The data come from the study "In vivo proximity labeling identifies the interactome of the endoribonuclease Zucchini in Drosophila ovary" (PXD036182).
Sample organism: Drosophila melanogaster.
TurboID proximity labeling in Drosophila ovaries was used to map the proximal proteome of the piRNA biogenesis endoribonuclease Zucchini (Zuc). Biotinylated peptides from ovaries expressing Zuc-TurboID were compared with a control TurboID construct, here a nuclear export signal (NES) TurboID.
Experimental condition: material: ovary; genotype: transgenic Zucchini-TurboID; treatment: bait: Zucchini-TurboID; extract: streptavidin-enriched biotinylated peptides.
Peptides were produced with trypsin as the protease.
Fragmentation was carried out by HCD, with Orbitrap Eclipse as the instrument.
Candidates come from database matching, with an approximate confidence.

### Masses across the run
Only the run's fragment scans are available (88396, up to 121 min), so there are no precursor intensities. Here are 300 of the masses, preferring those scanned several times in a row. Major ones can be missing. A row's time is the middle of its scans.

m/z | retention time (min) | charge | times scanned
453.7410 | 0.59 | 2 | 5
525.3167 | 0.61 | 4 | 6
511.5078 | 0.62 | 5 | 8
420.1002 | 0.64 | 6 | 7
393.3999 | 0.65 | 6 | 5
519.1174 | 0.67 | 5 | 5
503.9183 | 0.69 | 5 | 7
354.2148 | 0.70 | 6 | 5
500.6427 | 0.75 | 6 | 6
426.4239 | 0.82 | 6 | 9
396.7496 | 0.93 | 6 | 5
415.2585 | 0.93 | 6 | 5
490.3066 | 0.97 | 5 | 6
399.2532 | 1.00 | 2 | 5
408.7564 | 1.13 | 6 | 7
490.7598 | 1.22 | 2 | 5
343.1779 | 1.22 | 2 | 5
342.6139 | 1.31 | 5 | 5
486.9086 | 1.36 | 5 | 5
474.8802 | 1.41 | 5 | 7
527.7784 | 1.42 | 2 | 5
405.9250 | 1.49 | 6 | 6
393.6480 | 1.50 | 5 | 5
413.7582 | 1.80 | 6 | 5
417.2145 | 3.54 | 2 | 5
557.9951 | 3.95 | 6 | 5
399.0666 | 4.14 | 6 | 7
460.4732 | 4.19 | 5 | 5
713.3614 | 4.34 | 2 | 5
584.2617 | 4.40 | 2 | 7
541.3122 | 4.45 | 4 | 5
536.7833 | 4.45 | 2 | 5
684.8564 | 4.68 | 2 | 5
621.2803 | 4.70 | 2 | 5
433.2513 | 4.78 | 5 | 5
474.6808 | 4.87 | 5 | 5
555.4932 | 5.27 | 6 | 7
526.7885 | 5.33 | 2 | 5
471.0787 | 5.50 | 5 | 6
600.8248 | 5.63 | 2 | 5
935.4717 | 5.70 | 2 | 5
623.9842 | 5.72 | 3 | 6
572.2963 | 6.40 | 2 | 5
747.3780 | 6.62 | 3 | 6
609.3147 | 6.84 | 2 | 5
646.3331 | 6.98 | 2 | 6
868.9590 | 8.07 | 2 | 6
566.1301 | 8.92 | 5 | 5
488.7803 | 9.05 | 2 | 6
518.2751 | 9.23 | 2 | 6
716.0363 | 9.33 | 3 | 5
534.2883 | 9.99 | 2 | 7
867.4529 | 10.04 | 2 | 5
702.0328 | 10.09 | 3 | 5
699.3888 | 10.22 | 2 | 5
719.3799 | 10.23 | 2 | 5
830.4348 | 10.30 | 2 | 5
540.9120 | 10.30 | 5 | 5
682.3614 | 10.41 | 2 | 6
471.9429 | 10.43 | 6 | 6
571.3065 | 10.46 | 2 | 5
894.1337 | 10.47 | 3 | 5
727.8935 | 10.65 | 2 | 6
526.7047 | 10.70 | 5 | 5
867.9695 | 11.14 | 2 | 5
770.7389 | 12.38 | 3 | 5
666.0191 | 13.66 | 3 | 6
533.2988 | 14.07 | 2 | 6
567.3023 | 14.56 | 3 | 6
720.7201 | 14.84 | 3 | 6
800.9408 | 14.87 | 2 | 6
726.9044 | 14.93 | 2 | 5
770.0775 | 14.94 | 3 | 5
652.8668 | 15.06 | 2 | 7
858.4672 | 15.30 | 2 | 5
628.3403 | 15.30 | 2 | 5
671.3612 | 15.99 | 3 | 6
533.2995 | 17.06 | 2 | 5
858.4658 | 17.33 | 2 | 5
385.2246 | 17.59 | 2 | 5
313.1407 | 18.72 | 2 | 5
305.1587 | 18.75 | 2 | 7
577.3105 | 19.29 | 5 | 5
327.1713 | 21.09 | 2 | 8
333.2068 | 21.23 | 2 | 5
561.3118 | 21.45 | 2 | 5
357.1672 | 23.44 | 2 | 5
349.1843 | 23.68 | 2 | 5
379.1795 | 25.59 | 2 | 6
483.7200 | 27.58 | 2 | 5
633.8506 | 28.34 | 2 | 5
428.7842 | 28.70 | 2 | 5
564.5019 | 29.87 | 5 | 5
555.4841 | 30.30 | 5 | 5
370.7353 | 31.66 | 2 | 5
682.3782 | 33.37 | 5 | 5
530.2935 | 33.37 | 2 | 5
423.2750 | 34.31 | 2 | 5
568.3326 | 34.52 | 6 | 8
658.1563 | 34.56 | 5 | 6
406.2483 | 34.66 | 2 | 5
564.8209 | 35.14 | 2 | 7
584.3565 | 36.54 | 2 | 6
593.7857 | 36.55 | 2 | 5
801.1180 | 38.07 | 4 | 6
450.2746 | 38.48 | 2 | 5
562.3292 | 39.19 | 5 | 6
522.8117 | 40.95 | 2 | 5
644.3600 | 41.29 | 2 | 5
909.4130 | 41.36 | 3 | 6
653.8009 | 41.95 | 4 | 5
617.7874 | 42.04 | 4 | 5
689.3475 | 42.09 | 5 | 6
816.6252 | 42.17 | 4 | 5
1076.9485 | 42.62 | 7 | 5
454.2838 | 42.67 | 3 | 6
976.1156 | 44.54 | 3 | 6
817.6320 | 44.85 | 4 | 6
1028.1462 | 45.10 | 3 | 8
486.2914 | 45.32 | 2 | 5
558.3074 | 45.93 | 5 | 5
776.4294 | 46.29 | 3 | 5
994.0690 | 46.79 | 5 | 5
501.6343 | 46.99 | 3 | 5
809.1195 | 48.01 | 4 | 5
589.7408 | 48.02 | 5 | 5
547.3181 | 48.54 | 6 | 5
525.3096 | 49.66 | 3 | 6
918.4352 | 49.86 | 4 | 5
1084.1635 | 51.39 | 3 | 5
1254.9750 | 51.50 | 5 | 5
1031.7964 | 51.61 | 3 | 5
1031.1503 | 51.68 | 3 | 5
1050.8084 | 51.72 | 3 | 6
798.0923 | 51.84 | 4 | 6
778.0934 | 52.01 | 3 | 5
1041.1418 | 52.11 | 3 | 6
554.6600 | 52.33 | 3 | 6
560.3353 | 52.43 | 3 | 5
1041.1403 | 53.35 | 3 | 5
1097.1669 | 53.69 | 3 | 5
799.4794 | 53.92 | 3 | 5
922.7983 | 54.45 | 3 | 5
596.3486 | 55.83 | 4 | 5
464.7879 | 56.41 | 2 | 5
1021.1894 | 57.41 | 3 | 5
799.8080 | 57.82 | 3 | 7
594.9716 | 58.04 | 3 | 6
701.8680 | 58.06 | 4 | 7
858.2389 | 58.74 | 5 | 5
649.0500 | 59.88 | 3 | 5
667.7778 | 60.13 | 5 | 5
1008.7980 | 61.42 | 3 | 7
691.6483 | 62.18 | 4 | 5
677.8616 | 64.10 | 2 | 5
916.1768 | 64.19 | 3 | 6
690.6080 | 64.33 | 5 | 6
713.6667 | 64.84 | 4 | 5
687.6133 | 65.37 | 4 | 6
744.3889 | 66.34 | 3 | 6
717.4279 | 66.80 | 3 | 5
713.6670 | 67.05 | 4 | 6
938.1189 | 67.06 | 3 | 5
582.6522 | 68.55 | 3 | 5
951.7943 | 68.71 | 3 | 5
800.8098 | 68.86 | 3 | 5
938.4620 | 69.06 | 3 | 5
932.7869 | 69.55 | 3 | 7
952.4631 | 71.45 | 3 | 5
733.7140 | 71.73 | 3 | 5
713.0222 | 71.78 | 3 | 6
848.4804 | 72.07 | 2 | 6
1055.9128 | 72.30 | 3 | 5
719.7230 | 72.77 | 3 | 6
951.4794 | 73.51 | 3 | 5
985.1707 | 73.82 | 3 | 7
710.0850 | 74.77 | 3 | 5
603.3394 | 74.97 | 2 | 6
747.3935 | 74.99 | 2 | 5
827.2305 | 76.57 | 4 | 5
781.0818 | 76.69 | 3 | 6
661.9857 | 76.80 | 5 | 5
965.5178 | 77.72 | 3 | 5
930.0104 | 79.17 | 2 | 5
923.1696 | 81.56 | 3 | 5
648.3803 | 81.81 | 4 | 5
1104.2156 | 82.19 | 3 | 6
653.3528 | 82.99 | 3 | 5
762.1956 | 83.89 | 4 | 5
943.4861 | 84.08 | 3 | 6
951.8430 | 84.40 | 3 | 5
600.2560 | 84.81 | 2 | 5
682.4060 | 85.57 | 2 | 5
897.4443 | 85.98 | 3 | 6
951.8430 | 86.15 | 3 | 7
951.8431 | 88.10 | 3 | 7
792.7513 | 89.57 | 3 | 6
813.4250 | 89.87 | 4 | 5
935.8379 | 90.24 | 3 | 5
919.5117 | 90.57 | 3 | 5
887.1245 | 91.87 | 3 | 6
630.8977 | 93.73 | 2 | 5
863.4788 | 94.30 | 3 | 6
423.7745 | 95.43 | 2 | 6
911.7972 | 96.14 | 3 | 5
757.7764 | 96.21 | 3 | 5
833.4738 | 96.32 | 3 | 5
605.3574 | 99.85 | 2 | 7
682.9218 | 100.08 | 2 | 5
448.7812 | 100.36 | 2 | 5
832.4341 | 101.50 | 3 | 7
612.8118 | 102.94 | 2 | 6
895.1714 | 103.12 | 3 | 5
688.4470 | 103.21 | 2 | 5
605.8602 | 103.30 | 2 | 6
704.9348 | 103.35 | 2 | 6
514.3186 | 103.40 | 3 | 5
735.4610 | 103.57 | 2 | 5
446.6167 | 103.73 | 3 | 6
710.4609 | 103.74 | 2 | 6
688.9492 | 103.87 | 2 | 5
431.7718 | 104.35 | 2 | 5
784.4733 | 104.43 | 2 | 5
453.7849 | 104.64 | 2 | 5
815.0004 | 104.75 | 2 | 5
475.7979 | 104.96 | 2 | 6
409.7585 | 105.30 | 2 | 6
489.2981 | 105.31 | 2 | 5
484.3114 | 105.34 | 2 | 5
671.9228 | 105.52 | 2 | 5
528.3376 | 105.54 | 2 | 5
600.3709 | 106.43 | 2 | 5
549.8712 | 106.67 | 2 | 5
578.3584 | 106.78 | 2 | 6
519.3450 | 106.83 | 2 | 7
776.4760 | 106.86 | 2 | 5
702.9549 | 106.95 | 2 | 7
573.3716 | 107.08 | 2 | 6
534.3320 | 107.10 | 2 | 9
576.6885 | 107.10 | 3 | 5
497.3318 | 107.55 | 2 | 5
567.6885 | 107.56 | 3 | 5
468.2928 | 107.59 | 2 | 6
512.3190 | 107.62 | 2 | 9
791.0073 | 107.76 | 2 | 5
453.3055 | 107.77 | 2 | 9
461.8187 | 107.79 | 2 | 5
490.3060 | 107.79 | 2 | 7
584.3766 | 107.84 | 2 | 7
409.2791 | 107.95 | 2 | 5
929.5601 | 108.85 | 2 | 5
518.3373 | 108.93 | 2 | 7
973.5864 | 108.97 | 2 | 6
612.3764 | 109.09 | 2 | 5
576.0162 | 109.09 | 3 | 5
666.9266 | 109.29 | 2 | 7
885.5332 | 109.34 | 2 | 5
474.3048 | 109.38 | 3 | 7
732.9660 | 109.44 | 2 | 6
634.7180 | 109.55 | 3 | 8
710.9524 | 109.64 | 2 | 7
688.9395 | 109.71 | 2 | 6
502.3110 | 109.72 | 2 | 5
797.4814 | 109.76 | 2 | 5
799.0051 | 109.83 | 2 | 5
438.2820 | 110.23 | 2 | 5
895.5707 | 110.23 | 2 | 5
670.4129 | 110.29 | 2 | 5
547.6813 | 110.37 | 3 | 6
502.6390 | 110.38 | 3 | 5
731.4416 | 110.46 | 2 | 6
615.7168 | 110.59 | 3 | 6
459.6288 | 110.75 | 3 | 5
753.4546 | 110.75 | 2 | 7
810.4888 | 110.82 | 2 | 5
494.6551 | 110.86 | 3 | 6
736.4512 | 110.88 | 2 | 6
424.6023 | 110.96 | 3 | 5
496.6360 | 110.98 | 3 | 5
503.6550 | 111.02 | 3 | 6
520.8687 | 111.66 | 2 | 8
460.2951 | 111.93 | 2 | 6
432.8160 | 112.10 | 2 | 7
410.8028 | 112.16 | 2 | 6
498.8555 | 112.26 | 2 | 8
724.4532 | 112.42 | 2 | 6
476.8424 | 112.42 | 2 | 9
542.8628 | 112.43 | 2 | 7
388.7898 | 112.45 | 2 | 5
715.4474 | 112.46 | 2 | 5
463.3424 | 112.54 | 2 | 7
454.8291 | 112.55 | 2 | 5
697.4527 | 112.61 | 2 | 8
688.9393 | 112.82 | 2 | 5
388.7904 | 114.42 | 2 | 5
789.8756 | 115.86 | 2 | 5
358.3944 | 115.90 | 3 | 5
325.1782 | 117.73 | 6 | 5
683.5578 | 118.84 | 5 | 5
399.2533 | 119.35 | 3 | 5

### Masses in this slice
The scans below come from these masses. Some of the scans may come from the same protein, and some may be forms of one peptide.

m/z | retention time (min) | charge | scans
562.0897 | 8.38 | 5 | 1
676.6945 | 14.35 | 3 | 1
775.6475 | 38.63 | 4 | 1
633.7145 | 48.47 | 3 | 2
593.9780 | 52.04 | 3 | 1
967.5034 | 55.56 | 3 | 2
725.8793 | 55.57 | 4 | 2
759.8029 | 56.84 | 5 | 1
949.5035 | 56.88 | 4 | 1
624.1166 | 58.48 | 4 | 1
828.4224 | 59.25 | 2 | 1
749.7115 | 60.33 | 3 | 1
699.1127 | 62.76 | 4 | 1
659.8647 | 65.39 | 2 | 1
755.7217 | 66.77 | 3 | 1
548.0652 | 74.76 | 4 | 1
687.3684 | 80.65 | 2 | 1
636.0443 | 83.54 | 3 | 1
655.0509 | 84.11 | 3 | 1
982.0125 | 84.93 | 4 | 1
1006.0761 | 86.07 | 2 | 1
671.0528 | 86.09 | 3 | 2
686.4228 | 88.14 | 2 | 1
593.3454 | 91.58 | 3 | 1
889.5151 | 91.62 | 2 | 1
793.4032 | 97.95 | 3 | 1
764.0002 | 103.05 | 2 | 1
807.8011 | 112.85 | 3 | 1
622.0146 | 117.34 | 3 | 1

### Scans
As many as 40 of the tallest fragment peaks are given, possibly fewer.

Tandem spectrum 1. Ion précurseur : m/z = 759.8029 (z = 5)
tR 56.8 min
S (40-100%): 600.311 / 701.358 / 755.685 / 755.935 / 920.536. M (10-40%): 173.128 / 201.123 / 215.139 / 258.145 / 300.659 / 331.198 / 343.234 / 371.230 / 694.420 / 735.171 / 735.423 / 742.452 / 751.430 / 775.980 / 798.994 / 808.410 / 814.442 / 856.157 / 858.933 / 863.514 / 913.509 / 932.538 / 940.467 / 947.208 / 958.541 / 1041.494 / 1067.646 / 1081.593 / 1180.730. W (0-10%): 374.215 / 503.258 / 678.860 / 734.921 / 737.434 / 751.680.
First choice: SLGLPTKLEKGIVTLYSDYTVC(+57.02)EEGKVLTPEQAR (probable)
From: Ribosome assembly factor mrt4 (RpLP0-like, Q7K1Q7)
Assigned peaks: 173.128 is a2, 201.123 is b2, 215.139 is internal TL, 258.145 is b3, 300.659 is y5++, 343.234 is a4, 371.230 is b4, 374.215 is y3, 503.258 is y4, 600.311 is y5, 678.860 is y12++, 701.358 is y6, 775.980 is b15++, 808.410 is y14++, 814.442 is y7, 858.933 is y15++, 913.509 is y8, 940.467 is y16++, 958.541 is b18++, 1041.494 is y18++, 1067.646 is b10, 1081.593 is y10-NH3

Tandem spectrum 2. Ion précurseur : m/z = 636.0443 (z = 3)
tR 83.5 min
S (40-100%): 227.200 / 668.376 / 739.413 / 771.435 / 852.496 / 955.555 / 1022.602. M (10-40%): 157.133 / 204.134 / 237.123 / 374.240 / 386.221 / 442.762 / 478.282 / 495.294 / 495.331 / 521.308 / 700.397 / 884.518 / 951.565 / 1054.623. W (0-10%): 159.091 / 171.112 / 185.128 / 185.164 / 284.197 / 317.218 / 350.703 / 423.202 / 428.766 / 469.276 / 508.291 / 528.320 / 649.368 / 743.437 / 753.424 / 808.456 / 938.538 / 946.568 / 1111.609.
First choice: KLTATGQAIAVLAFFGLGK (confident)
From: SP1173 (SP1173, Q9NGV3)
Assigned peaks: 157.133 is internal AI-CO, 171.112 is internal AV, 185.128 is internal AI, 204.134 is y2, 284.197 is internal IAV, 317.218 is y3, 350.703 is b7++, 374.240 is y4, 386.221 is b8++, 423.202 is internal AFFG, 442.762 is b9++, 469.276 is b10-H2O++, 478.282 is b10++, 521.308 is y5, 668.376 is y6, 700.397 is b7, 739.413 is y7, 743.437 is a8, 753.424 is b8-H2O, 771.435 is b8, 852.496 is y8, 884.518 is b9, 938.538 is b10-NH3, 951.565 is y9, 955.555 is b10, 1022.602 is y10, 1054.623 is b11

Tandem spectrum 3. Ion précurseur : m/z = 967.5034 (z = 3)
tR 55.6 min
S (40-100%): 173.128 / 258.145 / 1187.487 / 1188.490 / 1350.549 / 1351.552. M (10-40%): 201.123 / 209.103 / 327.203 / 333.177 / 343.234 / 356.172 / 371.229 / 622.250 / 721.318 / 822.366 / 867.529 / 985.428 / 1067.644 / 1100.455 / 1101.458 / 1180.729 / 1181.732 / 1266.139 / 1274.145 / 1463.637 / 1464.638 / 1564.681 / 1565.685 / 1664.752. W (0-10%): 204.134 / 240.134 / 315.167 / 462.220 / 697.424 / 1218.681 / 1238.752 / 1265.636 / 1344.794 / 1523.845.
Compared with scan 1, the neutral mass is about 894.49 Da lighter. Recurring here: scan 1's b2, b3, b4 and b10.
First choice: SLGLPTKLEKGIVTLYSDYTVC(+57.02)EEGK (confident)
From: Ribosome assembly factor mrt4 (RpLP0-like, Q7K1Q7)
Assigned peaks: 173.128 is a2, 201.123 is b2, 204.134 is y2, 240.134 is b3-H2O, 258.145 is b3, 315.167 is y3-H2O, 327.203 is internal PTK, 333.177 is y3, 343.234 is a4, 371.229 is b4, 462.220 is y4, 622.250 is y5, 697.424 is b7, 721.318 is y6, 822.366 is y7, 985.428 is y8, 1067.644 is b10, 1100.455 is y9, 1101.458 is y9 isotope, 1187.487 is y10, 1188.490 is y10 isotope, 1265.636 is y22++, 1350.549 is y11, 1351.552 is y11 isotope, 1463.637 is y12, 1464.638 is y12 isotope, 1564.681 is y13, 1565.685 is y13 isotope

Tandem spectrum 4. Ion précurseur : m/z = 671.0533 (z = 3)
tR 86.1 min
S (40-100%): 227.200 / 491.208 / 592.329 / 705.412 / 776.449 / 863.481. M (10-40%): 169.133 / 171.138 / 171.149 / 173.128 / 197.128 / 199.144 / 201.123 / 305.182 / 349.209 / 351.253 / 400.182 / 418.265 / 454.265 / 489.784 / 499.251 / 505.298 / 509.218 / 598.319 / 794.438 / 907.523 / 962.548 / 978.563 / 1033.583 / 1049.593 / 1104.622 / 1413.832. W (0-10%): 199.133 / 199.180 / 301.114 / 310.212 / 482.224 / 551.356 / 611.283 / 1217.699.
First choice: VVDANVPVLAAVSALSSITGK (confident)
From: Uncharacterized protein (Dmel\CG15570, Q9W4M4)
Assigned peaks: 169.133 is internal VP-CO, 171.149 is a2, 197.128 is internal VP, 199.144 is b2, 201.123 is y4-NH3++, 301.114 is internal DAN, 305.182 is y3, 310.212 is internal PVL, 400.182 is internal VDAN, 418.265 is y4, 482.224 is b5-NH3, 499.251 is b5, 505.298 is y5, 551.356 is internal PVLAAV, 592.329 is y6, 598.319 is b6, 705.412 is y7, 776.449 is y8, 794.438 is b8, 863.481 is y9, 907.523 is b9, 962.548 is y10, 978.563 is b10, 1033.583 is y11, 1049.593 is b11, 1104.622 is y12, 1217.699 is y13, 1413.832 is y15

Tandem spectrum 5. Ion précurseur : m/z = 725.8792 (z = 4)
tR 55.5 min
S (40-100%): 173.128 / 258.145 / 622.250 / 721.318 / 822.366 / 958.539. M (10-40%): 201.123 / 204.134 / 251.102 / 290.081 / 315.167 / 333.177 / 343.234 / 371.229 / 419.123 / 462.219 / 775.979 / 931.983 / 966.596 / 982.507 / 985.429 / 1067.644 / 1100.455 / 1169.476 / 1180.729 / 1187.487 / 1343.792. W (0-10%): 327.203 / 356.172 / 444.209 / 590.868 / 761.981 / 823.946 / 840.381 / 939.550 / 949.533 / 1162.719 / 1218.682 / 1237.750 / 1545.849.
Same neutral mass as scan 3, in a different charge state and at about the same time. Recurring here: that scan's y3, y4, y5, y6, y7, y8, y9 and y10.
First choice: SLGLPTKLEKGIVTLYSDYTVC(+57.02)EEGK (probable)
From: Ribosome assembly factor mrt4 (RpLP0-like, Q7K1Q7)
Assigned peaks: 173.128 is a2, 201.123 is b2, 204.134 is y2, 251.102 is internal YS, 258.145 is b3, 290.081 is internal C(+57.02)E, 315.167 is y3-H2O, 327.203 is internal PTK, 333.177 is y3, 343.234 is a4, 371.229 is b4, 419.123 is internal C(+57.02)EE, 444.209 is y4-H2O, 462.219 is y4, 622.250 is y5, 721.318 is y6, 775.979 is b15++, 822.366 is y7, 939.550 is b9, 949.533 is b18-H2O++, 958.539 is b18++, 985.429 is y8, 1067.644 is b10, 1100.455 is y9, 1169.476 is y10-H2O, 1187.487 is y10, 1237.750 is b12

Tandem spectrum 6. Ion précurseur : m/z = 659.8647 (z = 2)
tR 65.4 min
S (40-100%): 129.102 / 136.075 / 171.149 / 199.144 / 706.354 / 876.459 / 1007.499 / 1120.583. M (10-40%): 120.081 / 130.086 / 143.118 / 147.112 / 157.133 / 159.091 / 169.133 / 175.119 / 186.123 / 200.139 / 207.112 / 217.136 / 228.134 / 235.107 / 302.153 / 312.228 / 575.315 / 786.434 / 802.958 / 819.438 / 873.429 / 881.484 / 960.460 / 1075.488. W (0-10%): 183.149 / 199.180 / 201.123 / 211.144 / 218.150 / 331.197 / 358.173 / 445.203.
First choice: VVLMGLMTALDR (confident)
From: Uncharacterized protein (Dmel\CG15570, Q9W4M4)
Assigned peaks: 171.149 is a2, 175.119 is y1, 199.144 is b2, 302.153 is internal LMG, 312.228 is b3, 575.315 is y5, 706.354 is y6, 819.438 is y7, 876.459 is y8, 1007.499 is y9, 1120.583 is y10

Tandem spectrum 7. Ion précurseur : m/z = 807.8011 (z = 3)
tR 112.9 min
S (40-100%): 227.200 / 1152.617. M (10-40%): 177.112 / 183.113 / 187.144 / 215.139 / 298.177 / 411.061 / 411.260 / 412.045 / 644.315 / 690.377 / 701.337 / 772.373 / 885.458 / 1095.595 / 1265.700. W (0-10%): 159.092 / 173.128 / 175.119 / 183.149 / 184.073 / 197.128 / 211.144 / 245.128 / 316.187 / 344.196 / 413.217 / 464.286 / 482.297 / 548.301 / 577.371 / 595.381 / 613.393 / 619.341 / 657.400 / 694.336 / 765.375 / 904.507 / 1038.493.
First choice: TITILAPFVSILGPLIAGPWADR (confident)
From: SP1173 (SP1173, Q9NGV3)
Assigned peaks: 159.092 is imm(W), 175.119 is y1, 183.149 is internal PL-CO, 187.144 is a2, 197.128 is b2-H2O, 211.144 is internal PL, 215.139 is b2, 245.128 is internal PF, 298.177 is b3-H2O, 316.187 is b3, 344.196 is internal PFV, 411.260 is b4-H2O, 548.301 is y10++, 595.381 is b6-H2O, 613.393 is b6, 644.315 is y5, 657.400 is internal PFVSIL, 701.337 is y6, 772.373 is y7, 885.458 is y8, 1095.595 is y10, 1152.617 is y11, 1265.700 is y12

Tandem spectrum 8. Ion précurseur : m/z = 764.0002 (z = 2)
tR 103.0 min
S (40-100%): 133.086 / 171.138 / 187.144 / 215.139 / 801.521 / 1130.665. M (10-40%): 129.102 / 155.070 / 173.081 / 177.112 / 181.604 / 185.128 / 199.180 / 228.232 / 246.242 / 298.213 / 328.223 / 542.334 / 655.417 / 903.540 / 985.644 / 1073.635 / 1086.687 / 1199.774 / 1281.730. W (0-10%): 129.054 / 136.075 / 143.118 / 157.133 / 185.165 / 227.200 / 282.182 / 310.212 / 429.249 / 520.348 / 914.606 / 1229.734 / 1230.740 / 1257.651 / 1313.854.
First choice: TILLTALPALFLLK (confident)
From: Probable dolichyl pyrophosphate Man9GlcNAc2 alpha-1,3-glucosyltransferase (gny, Q9VKX7)
Assigned peaks: 129.102 is y1-H2O, 187.144 is a2, 215.139 is b2, 282.182 is internal ALP, 310.212 is b3-H2O, 328.223 is b3, 429.249 is internal PALF, 520.348 is y4, 542.334 is internal PALFL, 655.417 is internal PALFLL, 801.521 is y7, 914.606 is y8, 985.644 is y9, 1086.687 is y10, 1199.774 is y11

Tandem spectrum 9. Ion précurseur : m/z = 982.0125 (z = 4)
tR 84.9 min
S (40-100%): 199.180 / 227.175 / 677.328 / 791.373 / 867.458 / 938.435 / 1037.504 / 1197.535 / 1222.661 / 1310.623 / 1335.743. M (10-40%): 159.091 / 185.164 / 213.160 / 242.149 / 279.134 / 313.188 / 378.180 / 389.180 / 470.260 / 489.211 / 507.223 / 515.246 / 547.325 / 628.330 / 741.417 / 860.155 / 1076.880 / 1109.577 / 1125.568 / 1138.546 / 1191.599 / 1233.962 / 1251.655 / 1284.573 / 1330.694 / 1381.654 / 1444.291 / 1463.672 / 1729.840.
First choice: IIQDIDQSQDRNTLTLTLKSFLALC(+57.02)VFNGIEC(+57.02)AK (probable)
From: Uncharacterized protein (Dmel\CG15570, Q9W4M4)
Assigned peaks: 199.180 is a2, 227.175 is b2, 242.149 is internal IQ, 378.180 is y3, 470.260 is b4, 489.211 is y4-H2O, 507.223 is y4, 677.328 is y6, 791.373 is y7, 938.435 is y8, 1037.504 is y9, 1138.546 is b10-H2O, 1197.535 is y10, 1310.623 is y11, 1381.654 is y12

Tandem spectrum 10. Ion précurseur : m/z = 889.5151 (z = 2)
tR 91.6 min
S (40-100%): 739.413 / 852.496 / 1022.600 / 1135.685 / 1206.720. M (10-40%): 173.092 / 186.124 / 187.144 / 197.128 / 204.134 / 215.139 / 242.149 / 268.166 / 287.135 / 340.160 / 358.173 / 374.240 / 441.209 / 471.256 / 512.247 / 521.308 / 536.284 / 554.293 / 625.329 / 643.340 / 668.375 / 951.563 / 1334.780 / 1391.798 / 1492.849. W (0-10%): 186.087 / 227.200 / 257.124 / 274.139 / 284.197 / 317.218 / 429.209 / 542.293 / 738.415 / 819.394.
Against scan 2, the neutral mass is about 128.10 Da lighter. Shared peaks include scan 2's y3, y4, y5, y6, y7, y8, y9 and y10. Shifted by that mass: that scan's b8 to 643.340 (b7 here).
First choice: LTATGQAIAVLAFFGLGK (confident)
From: SP1173 (SP1173, Q9NGV3)
Assigned peaks: 173.092 is internal TA, 186.087 is internal GQ, 186.124 is y2-H2O, 187.144 is a2, 197.128 is b2-H2O, 204.134 is y2, 215.139 is b2, 257.124 is internal GQA, 268.166 is b3-H2O, 274.139 is internal TAT, 284.197 is internal IAV, 287.135 is internal TGQ, 317.218 is y3, 358.173 is internal ATGQ, 374.240 is y4, 521.308 is y5, 554.293 is b6-H2O, 625.329 is b7-H2O, 643.340 is b7, 668.375 is y6, 738.415 is b8-H2O, 739.413 is y7, 852.496 is y8, 951.563 is y9, 1022.600 is y10, 1135.685 is y11, 1206.720 is y12, 1334.780 is y13, 1391.798 is y14, 1492.849 is y15

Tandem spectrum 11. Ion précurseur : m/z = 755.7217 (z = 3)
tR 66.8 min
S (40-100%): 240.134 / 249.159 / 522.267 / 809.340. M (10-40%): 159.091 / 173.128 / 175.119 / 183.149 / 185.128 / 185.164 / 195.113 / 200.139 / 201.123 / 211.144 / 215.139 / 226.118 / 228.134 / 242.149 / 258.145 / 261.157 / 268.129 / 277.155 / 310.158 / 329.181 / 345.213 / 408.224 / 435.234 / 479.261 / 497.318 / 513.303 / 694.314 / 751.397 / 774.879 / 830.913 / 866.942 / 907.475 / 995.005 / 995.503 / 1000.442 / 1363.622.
First choice: YLSGLALAIGGLHC(+57.02)SMNVFNK (probable)
From: ABC-type glutathione-S-conjugate transporter (MRP, Q8T9C5)
Assigned peaks: 228.134 is internal IGG, 240.134 is internal LSG-H2O, 242.149 is internal GLA, 249.159 is a2, 258.145 is internal LSG, 261.157 is y2, 277.155 is b2, 329.181 is internal SGLA, 408.224 is y3, 830.913 is y15++, 995.005 is y19++, 995.503 is y19++ isotope, 1363.622 is y12

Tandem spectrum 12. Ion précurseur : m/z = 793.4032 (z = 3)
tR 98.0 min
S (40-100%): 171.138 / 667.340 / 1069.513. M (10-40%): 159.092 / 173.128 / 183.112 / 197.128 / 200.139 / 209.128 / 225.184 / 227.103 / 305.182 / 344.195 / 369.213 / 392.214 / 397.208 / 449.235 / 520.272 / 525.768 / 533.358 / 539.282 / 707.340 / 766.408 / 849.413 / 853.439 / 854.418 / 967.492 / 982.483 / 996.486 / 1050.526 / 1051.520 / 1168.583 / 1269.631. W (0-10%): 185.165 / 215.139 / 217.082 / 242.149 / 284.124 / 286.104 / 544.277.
First choice: AAPEGIFYFLTVSESVFAGSSAK (confident)
From: LD13611p (anon-EST:Posey113, Q9W4R9)
Assigned peaks: 197.128 is internal LT-H2O, 200.139 is y2-H2O, 215.139 is internal LT, 217.082 is internal SE, 227.103 is internal PE, 284.124 is internal PEG, 305.182 is y3, 392.214 is y4, 397.208 is internal PEGI, 449.235 is y5, 520.272 is y6, 539.282 is b6, 544.277 is internal PEGIF, 667.340 is y7, 707.340 is internal PEGIFY, 766.408 is y8, 849.413 is b8, 853.439 is y9, 982.483 is y10, 996.486 is b9, 1069.513 is y11, 1168.583 is y12, 1269.631 is y13

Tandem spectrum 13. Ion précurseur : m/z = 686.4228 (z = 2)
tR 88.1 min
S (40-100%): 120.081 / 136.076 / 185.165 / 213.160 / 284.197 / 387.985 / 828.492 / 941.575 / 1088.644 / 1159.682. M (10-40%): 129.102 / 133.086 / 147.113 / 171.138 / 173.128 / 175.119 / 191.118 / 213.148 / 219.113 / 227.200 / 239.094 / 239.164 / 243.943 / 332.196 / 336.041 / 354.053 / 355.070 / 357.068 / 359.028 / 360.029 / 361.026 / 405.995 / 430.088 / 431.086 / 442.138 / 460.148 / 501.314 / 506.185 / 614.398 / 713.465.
First choice: VLAFLDVLNIVR (confident)
From: Uncharacterized protein (Dmel\CG15570, Q9W4M4)
Assigned peaks: 120.081 is imm(F), 175.119 is y1, 185.165 is a2, 191.118 is internal AF-CO, 213.160 is b2, 219.113 is internal AF, 284.197 is b3, 332.196 is internal LAF, 501.314 is y4, 614.398 is y5, 713.465 is y6, 828.492 is y7, 941.575 is y8, 1088.644 is y9, 1159.682 is y10

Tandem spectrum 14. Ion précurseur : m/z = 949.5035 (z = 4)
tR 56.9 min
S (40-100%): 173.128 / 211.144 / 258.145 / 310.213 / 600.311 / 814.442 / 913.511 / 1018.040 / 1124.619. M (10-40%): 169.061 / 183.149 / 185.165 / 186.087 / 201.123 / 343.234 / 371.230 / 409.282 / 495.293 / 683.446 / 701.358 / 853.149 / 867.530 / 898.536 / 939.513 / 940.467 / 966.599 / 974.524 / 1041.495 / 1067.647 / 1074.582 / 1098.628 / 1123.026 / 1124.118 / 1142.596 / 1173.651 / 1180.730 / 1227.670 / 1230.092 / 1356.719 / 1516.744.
The same neutral mass as scan 1, in a different charge state and at about the same time. The peaks in common include scan 1's b4, b10, y5, y6, y7, y8, y16++ and y18++.
First choice: SLGLPTKLEKGIVTLYSDYTVC(+57.02)EEGKVLTPEQAR (probable)
From: Ribosome assembly factor mrt4 (RpLP0-like, Q7K1Q7)
Assigned peaks: 173.128 is a2, 183.149 is internal LP-CO, 201.123 is b2, 211.144 is internal LP, 258.145 is b3, 343.234 is a4, 371.230 is b4, 600.311 is y5, 701.358 is y6, 814.442 is y7, 913.511 is y8, 940.467 is y16++, 1041.495 is y18++, 1067.647 is b10, 1098.628 is y10, 1123.026 is y19++, 1227.670 is y11, 1230.092 is y21++, 1356.719 is y12, 1516.744 is y13

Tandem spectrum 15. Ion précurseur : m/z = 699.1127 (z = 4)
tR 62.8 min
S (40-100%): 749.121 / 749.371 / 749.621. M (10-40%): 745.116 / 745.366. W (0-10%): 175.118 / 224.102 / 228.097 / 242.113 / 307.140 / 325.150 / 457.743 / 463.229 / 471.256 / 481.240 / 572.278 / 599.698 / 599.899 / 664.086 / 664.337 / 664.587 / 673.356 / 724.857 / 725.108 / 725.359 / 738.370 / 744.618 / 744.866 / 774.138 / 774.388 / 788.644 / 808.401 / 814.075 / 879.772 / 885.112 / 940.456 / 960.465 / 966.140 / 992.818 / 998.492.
First choice: unidentified

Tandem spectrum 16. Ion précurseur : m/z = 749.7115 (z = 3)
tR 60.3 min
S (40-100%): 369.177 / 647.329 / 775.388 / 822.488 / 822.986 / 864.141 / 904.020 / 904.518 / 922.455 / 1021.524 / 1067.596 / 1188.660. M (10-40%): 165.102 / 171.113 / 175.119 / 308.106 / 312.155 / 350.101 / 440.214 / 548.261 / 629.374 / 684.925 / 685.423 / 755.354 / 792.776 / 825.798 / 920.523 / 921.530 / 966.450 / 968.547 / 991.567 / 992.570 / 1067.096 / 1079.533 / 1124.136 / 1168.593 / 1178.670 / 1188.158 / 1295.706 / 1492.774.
First choice: FC(+57.02)VGKYPNIFVFQVQNMR (confident)
From: Ribosome assembly factor mrt4 (RpLP0-like, Q7K1Q7)
Assigned peaks: 175.119 is y1, 308.106 is b2, 369.177 is b6-H2O++, 548.261 is y4, 647.329 is y5, 755.354 is b6, 775.388 is y6, 922.455 is y7, 966.450 is b8, 1021.524 is y8, 1079.533 is b9, 1168.593 is y9, 1492.774 is y12

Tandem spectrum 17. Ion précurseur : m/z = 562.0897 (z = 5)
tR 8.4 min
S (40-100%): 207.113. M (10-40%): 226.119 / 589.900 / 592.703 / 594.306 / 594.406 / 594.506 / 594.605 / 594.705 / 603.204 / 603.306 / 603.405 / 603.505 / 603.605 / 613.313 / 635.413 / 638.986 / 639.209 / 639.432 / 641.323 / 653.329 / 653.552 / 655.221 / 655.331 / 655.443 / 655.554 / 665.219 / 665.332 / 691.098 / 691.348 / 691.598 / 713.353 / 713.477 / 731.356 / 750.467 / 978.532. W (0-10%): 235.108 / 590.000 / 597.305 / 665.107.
First choice: no peptide assigned

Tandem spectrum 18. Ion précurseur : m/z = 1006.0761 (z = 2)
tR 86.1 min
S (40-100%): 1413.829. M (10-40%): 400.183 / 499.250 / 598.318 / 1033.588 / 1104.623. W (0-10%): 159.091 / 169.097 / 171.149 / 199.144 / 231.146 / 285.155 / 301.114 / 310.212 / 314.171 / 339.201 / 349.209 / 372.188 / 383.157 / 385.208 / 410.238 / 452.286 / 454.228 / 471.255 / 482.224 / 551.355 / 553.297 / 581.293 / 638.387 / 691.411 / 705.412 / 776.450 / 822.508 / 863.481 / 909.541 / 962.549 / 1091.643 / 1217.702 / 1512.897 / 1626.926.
The same neutral mass as scan 4, at another charge and at about the same time. Shared peaks include scan 4's y7, y8, y9, y10, y11, y12, y13 and y15.
First choice: VVDANVPVLAAVSALSSITGK (confident)
From: Uncharacterized protein (Dmel\CG15570, Q9W4M4)
Assigned peaks: 171.149 is a2, 199.144 is b2, 285.155 is internal ANV, 301.114 is internal DAN, 310.212 is internal PVL, 314.171 is b3, 385.208 is b4, 400.183 is internal VDAN, 410.238 is internal NVPV, 452.286 is internal PVLAA, 471.255 is a5, 482.224 is b5-NH3, 499.250 is b5, 551.355 is internal PVLAAV, 581.293 is b6-NH3, 598.318 is b6, 705.412 is y7, 776.450 is y8, 863.481 is y9, 962.549 is y10, 1033.588 is y11, 1104.623 is y12, 1217.702 is y13, 1413.829 is y15, 1512.897 is y16, 1626.926 is y17

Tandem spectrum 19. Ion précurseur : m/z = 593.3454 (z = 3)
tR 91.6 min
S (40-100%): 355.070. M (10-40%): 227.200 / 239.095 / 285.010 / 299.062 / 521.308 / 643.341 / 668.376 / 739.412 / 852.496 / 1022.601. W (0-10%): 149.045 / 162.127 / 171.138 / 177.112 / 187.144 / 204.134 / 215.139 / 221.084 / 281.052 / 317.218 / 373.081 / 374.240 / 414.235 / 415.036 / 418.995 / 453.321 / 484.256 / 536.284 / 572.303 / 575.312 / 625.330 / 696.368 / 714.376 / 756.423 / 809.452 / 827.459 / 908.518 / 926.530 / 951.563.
The same neutral mass as scan 10, in a different charge state and at about the same time. Recurring here: that scan's y3, y4, y5, y6, y7, y8, y9 and y10.
First choice: LTATGQAIAVLAFFGLGK (confident)
From: SP1173 (SP1173, Q9NGV3)
Assigned peaks: 187.144 is a2, 204.134 is y2, 215.139 is b2, 317.218 is y3, 374.240 is y4, 521.308 is y5, 572.303 is b6, 625.330 is b7-H2O, 643.341 is b7, 668.376 is y6, 739.412 is y7, 756.423 is b8, 809.452 is b9-H2O, 827.459 is b9, 852.496 is y8, 908.518 is b10-H2O, 926.530 is b10, 951.563 is y9, 1022.601 is y10

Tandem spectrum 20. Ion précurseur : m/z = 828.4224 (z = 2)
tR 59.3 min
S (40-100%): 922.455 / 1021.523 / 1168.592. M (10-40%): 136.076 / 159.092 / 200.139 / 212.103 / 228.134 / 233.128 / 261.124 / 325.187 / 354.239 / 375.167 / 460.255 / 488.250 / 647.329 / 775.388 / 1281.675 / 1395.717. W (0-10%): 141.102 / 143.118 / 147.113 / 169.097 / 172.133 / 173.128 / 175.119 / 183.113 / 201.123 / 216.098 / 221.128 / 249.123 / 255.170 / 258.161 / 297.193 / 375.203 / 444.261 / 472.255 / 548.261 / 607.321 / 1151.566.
Compared with scan 16, this peptide measures about 591.28 Da lighter. The peaks in common include scan 16's y1, y4, y5, y6, y7, y8 and y9. Shifted by that mass: scan 16's b8 to 375.167 (b3 here), b9 to 488.250 (b4 here).
First choice: YPNIFVFQVQNMR (confident)
From: Ribosome assembly factor mrt4 (RpLP0-like, Q7K1Q7)
Assigned peaks: 136.076 is imm(Y), 175.119 is y1, 200.139 is internal NI-CO, 212.103 is internal PN, 228.134 is internal NI, 233.128 is a2, 261.124 is b2, 325.187 is internal PNI, 375.167 is b3, 375.203 is internal NIF, 460.255 is a4, 472.255 is internal PNIF, 488.250 is b4, 548.261 is y4, 647.329 is y5, 775.388 is y6, 922.455 is y7, 1021.523 is y8, 1151.566 is y9-NH3, 1168.592 is y9, 1281.675 is y10, 1395.717 is y11

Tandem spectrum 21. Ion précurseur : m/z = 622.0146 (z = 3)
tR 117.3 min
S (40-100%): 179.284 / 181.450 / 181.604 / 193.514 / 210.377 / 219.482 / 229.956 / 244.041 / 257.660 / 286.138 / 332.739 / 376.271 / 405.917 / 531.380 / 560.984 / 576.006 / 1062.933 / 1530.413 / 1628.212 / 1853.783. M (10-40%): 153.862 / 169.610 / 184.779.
First choice: none found

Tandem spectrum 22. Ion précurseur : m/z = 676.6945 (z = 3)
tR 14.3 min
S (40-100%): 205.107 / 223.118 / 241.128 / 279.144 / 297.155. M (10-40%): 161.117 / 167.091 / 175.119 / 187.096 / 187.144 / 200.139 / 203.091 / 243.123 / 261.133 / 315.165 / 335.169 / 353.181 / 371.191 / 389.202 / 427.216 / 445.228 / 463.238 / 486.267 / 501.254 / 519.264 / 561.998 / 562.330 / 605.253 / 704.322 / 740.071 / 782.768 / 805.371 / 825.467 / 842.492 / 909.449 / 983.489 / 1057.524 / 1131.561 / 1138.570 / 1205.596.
First choice: unidentified

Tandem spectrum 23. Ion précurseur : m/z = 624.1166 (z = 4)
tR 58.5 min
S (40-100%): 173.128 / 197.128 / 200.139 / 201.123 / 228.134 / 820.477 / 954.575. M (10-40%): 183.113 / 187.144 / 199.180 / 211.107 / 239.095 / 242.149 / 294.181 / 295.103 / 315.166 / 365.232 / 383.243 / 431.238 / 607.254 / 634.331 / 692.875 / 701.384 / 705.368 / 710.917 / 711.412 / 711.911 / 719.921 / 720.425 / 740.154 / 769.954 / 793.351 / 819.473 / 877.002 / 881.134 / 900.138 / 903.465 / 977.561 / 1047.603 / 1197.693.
First choice: INISLSLNTVQIDKPTIVLHFK (probable)
From: COMM domain-containing protein 5 (LSm-4, Q8MQV6)
Assigned peaks: 200.139 is a2, 211.107 is b2-NH3, 228.134 is b2, 294.181 is y2, 315.166 is internal NIS, 431.238 is y3, 710.917 is y12-H2O++, 711.412 is y12-NH3++, 711.911 is y12-NH3++ isotope, 719.921 is y12++, 720.425 is y12++ isotope, 877.002 is y15++, 954.575 is y8, 1197.693 is y10

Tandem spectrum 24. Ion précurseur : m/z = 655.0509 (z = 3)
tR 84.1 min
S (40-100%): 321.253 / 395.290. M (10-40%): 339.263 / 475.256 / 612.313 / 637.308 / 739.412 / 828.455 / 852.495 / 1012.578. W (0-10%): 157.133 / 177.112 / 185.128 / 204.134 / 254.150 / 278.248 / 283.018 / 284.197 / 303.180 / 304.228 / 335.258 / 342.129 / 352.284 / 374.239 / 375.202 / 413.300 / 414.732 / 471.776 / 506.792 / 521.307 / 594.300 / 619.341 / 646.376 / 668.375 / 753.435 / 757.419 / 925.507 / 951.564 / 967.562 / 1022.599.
Against scan 2, this peptide measures about 57.02 Da heavier. Shared peaks include that scan's y2, y4, y5, y6, y7, y8, y9 and y10. Moved by the same mass, divided by the ion's charge: scan 2's b7 to 757.419, b8 to 828.455, b8++ to 414.732, b10 to 1012.578, b10++ to 506.792.
First choice: (+57.02)-KLTATGQAIAVLAFFGLGK (possible); else K(+57.02)LTATGQAIAVLAFFGLGK (unlikely)
From: SP1173 (SP1173, Q9NGV3), if the peptide is right
Assigned peaks under the best match: 204.134 is y2, 284.197 is internal IAV, 374.239 is y4, 375.202 is internal FGLG, 414.732 is b8++, 506.792 is b10++, 521.307 is y5, 668.375 is y6, 739.412 is y7, 757.419 is b7, 828.455 is b8, 852.495 is y8, 951.564 is y9, 1012.578 is b10, 1022.599 is y10

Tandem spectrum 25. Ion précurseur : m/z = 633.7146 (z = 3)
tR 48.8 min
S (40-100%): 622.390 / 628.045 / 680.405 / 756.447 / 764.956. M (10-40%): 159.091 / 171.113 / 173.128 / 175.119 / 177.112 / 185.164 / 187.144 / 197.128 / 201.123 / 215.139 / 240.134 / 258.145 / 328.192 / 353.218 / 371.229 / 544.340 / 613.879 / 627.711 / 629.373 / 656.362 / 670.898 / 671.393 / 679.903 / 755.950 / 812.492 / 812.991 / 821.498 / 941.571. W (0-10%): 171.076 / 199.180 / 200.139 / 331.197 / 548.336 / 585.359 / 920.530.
First choice: no reliable match

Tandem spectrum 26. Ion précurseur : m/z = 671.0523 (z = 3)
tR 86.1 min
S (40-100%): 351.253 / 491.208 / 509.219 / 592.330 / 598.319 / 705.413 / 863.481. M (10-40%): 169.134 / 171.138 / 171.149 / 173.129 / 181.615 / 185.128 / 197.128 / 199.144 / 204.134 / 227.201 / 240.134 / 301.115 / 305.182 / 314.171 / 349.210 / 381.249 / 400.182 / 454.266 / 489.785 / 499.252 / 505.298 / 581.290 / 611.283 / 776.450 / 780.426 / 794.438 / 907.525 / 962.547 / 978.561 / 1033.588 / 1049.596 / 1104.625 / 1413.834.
Same neutral mass as scan 18, in a different charge state and at about the same time. Shared peaks include that scan's b6, y7, y8, y9, y10, y11, y12 and y15.
First choice: VVDANVPVLAAVSALSSITGK (confident)
From: Uncharacterized protein (Dmel\CG15570, Q9W4M4)
Assigned peaks: 169.134 is internal VP-CO, 171.149 is a2, 185.128 is internal LA, 197.128 is internal VP, 199.144 is b2, 204.134 is y2, 301.115 is internal DAN, 305.182 is y3, 314.171 is b3, 381.249 is internal PVLA, 400.182 is internal VDAN, 499.252 is b5, 505.298 is y5, 581.290 is b6-NH3, 592.330 is y6, 598.319 is b6, 705.413 is y7, 776.450 is y8, 794.438 is b8, 863.481 is y9, 907.525 is b9, 962.547 is y10, 978.561 is b10, 1033.588 is y11, 1049.596 is b11, 1104.625 is y12, 1413.834 is y15

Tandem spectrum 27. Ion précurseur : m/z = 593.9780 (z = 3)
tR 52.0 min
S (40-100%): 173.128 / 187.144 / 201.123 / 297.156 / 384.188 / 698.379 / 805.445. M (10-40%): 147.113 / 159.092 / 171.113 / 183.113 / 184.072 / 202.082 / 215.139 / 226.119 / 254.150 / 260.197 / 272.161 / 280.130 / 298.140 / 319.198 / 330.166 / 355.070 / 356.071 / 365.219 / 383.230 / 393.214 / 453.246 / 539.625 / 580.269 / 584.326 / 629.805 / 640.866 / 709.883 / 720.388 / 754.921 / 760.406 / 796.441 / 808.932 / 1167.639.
First choice: YPTSQFHQFWVVLK (probable)
From: Uncharacterized protein, isoform A (Dmel\CG3164, Q8IPV3)
Assigned peaks: 147.113 is y1, 159.092 is imm(W), 260.197 is y2, 539.625 is y13+++, 709.883 is y11++, 760.406 is y12++, 808.932 is y13++

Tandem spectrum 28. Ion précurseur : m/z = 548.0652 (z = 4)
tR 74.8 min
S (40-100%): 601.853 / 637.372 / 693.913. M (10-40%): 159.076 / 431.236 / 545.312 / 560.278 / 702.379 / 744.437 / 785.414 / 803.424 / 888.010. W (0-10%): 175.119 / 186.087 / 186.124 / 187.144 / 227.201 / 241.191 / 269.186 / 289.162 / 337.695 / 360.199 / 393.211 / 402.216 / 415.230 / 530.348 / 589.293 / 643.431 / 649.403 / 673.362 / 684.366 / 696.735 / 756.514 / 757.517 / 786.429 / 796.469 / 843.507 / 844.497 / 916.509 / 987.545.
First choice: TGAGKSSLTLALFRIIEAAGGR (confident)
From: ABC-type glutathione-S-conjugate transporter (MRP, Q8T9C5)
Assigned peaks: 159.076 is b2, 175.119 is y1, 186.087 is internal GAG, 186.124 is internal GK, 289.162 is y3, 360.199 is y4, 393.211 is b9-H2O++, 402.216 is b9++, 415.230 is b5, 431.236 is y5, 530.348 is internal LFRI, 545.312 is y10++, 560.278 is y6, 589.293 is b7, 601.853 is y11++, 637.372 is y12++, 673.362 is y7, 684.366 is b8-H2O, 693.913 is y13++, 696.735 is y21+++, 702.379 is b8, 744.437 is y14++, 785.414 is b9-H2O, 803.424 is b9, 844.497 is y16++, 888.010 is y17++, 916.509 is b10, 987.545 is b11

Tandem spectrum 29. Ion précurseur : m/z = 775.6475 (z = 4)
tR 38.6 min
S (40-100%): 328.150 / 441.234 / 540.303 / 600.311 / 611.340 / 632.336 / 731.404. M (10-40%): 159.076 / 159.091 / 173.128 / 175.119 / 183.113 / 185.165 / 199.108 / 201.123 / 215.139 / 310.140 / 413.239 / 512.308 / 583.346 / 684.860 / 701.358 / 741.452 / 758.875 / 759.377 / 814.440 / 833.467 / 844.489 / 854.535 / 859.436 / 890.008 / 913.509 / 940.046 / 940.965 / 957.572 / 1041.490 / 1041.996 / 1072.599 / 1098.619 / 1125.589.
First choice: LEKGIVTLYSDYTVC(+57.02)EEGKVLTPEQAR selected as M+1 (probable)
From: Ribosome assembly factor mrt4 (RpLP0-like, Q7K1Q7)
Assigned peaks: 175.119 is y1, 215.139 is a2, 310.140 is internal TPE-H2O, 328.150 is internal TPE, 441.234 is internal LTPE, 600.311 is y5, 701.358 is y6, 741.452 is b7, 758.875 is y13++, 759.377 is y13++ isotope, 814.440 is y7, 854.535 is b8, 913.509 is y8, 1041.490 is y18++, 1041.996 is y18++ isotope, 1098.619 is y10

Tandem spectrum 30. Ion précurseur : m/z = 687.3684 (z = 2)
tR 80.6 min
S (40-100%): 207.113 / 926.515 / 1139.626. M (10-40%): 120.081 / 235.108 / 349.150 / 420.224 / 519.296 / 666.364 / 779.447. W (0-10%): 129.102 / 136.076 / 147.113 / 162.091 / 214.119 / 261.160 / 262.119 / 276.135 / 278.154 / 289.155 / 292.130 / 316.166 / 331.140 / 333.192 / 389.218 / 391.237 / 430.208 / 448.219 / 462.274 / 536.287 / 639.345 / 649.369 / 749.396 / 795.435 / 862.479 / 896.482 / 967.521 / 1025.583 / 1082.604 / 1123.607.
First choice: SFGGVFLFGALMK (confident)
From: ABC-type glutathione-S-conjugate transporter (MRP, Q8T9C5)
Assigned peaks: 120.081 is imm(F), 129.102 is y1-H2O, 147.113 is y1, 207.113 is a2, 214.119 is internal GGV, 235.108 is b2, 261.160 is internal FL, 262.119 is internal FGG, 276.135 is internal FGA, 278.154 is y2, 292.130 is b3, 316.166 is internal ALM, 331.140 is b4-H2O, 349.150 is b4, 389.218 is internal LFGA, 391.237 is y3, 420.224 is a5, 430.208 is b5-H2O, 448.219 is b5, 462.274 is y4, 519.296 is y5, 666.364 is y6, 779.447 is y7, 926.515 is y8, 1025.583 is y9, 1082.604 is y10, 1139.626 is y11

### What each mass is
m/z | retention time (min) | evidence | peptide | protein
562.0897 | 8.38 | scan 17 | no label | -
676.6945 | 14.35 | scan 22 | no label | -
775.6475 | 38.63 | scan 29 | LEKGIVTLYSDYTVC(+57.02)EEGKVLTPEQAR selected as M+1 | RpLP0-like
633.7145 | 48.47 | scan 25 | no label | -
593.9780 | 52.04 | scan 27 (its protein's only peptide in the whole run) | YPTSQFHQFWVVLK | Uncharacterized protein, isoform A (Q8IPV3) (rests on one peptide)
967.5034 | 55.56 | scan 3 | SLGLPTKLEKGIVTLYSDYTVC(+57.02)EEGK | RpLP0-like
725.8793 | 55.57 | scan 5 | SLGLPTKLEKGIVTLYSDYTVC(+57.02)EEGK | RpLP0-like
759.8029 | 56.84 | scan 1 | SLGLPTKLEKGIVTLYSDYTVC(+57.02)EEGKVLTPEQAR | RpLP0-like
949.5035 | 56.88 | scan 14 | SLGLPTKLEKGIVTLYSDYTVC(+57.02)EEGKVLTPEQAR | RpLP0-like
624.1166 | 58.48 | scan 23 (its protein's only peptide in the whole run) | INISLSLNTVQIDKPTIVLHFK | LSm-4 (rests on one peptide)
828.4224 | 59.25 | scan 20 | YPNIFVFQVQNMR | RpLP0-like
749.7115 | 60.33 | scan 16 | FC(+57.02)VGKYPNIFVFQVQNMR | RpLP0-like
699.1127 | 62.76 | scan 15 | no label | -
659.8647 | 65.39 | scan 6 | VVLMGLMTALDR | Uncharacterized protein (Q9W4M4)
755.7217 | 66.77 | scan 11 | YLSGLALAIGGLHC(+57.02)SMNVFNK | MRP
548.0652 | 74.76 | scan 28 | TGAGKSSLTLALFRIIEAAGGR | MRP
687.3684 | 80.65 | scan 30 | SFGGVFLFGALMK | MRP
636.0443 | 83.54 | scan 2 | KLTATGQAIAVLAFFGLGK | SP1173 (Q9NGV3)
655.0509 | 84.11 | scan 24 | (+57.02)-KLTATGQAIAVLAFFGLGK (uncertain) | SP1173 (Q9NGV3), if the peptide is right
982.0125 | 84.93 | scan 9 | IIQDIDQSQDRNTLTLTLKSFLALC(+57.02)VFNGIEC(+57.02)AK | Uncharacterized protein (Q9W4M4)
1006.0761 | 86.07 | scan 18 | VVDANVPVLAAVSALSSITGK | Uncharacterized protein (Q9W4M4)
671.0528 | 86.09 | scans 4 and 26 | VVDANVPVLAAVSALSSITGK | Uncharacterized protein (Q9W4M4)
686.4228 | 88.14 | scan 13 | VLAFLDVLNIVR | Uncharacterized protein (Q9W4M4)
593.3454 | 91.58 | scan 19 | LTATGQAIAVLAFFGLGK | SP1173 (Q9NGV3)
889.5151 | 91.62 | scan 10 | LTATGQAIAVLAFFGLGK | SP1173 (Q9NGV3)
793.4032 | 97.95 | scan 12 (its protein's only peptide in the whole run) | AAPEGIFYFLTVSESVFAGSSAK | anon-EST:Posey113 (rests on one peptide)
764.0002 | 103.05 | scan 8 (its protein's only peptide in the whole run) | TILLTALPALFLLK | gny (rests on one peptide)
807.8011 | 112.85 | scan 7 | TITILAPFVSILGPLIAGPWADR | SP1173 (Q9NGV3)
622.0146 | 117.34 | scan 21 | no label | -

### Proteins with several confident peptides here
- Scans 1, 3, 5, 14, 16, 20 and 29: 5 peptides of Ribosome assembly factor mrt4 (RpLP0-like, Q7K1Q7). These scans cover residues 32-49 and 156-189 of its 256 residues.
- Scans 2, 7, 10 and 19: 3 peptides of SP1173 (SP1173, Q9NGV3). These scans cover residues 52-74 and 605-623 of its 741 residues. Scan 24 may belong here too.
- Scans 4, 6, 9, 13, 18 and 26: 4 peptides of Uncharacterized protein (Dmel\CG15570, Q9W4M4). These scans cover residues 140-173, 319-330, 877-897 and 1152-1163 of its 1357 residues.
- Scans 11, 28 and 30: 3 peptides of ABC-type glutathione-S-conjugate transporter (MRP, Q8T9C5). These scans cover residues 328-340, 1047-1067 and 1345-1366 of its 1548 residues.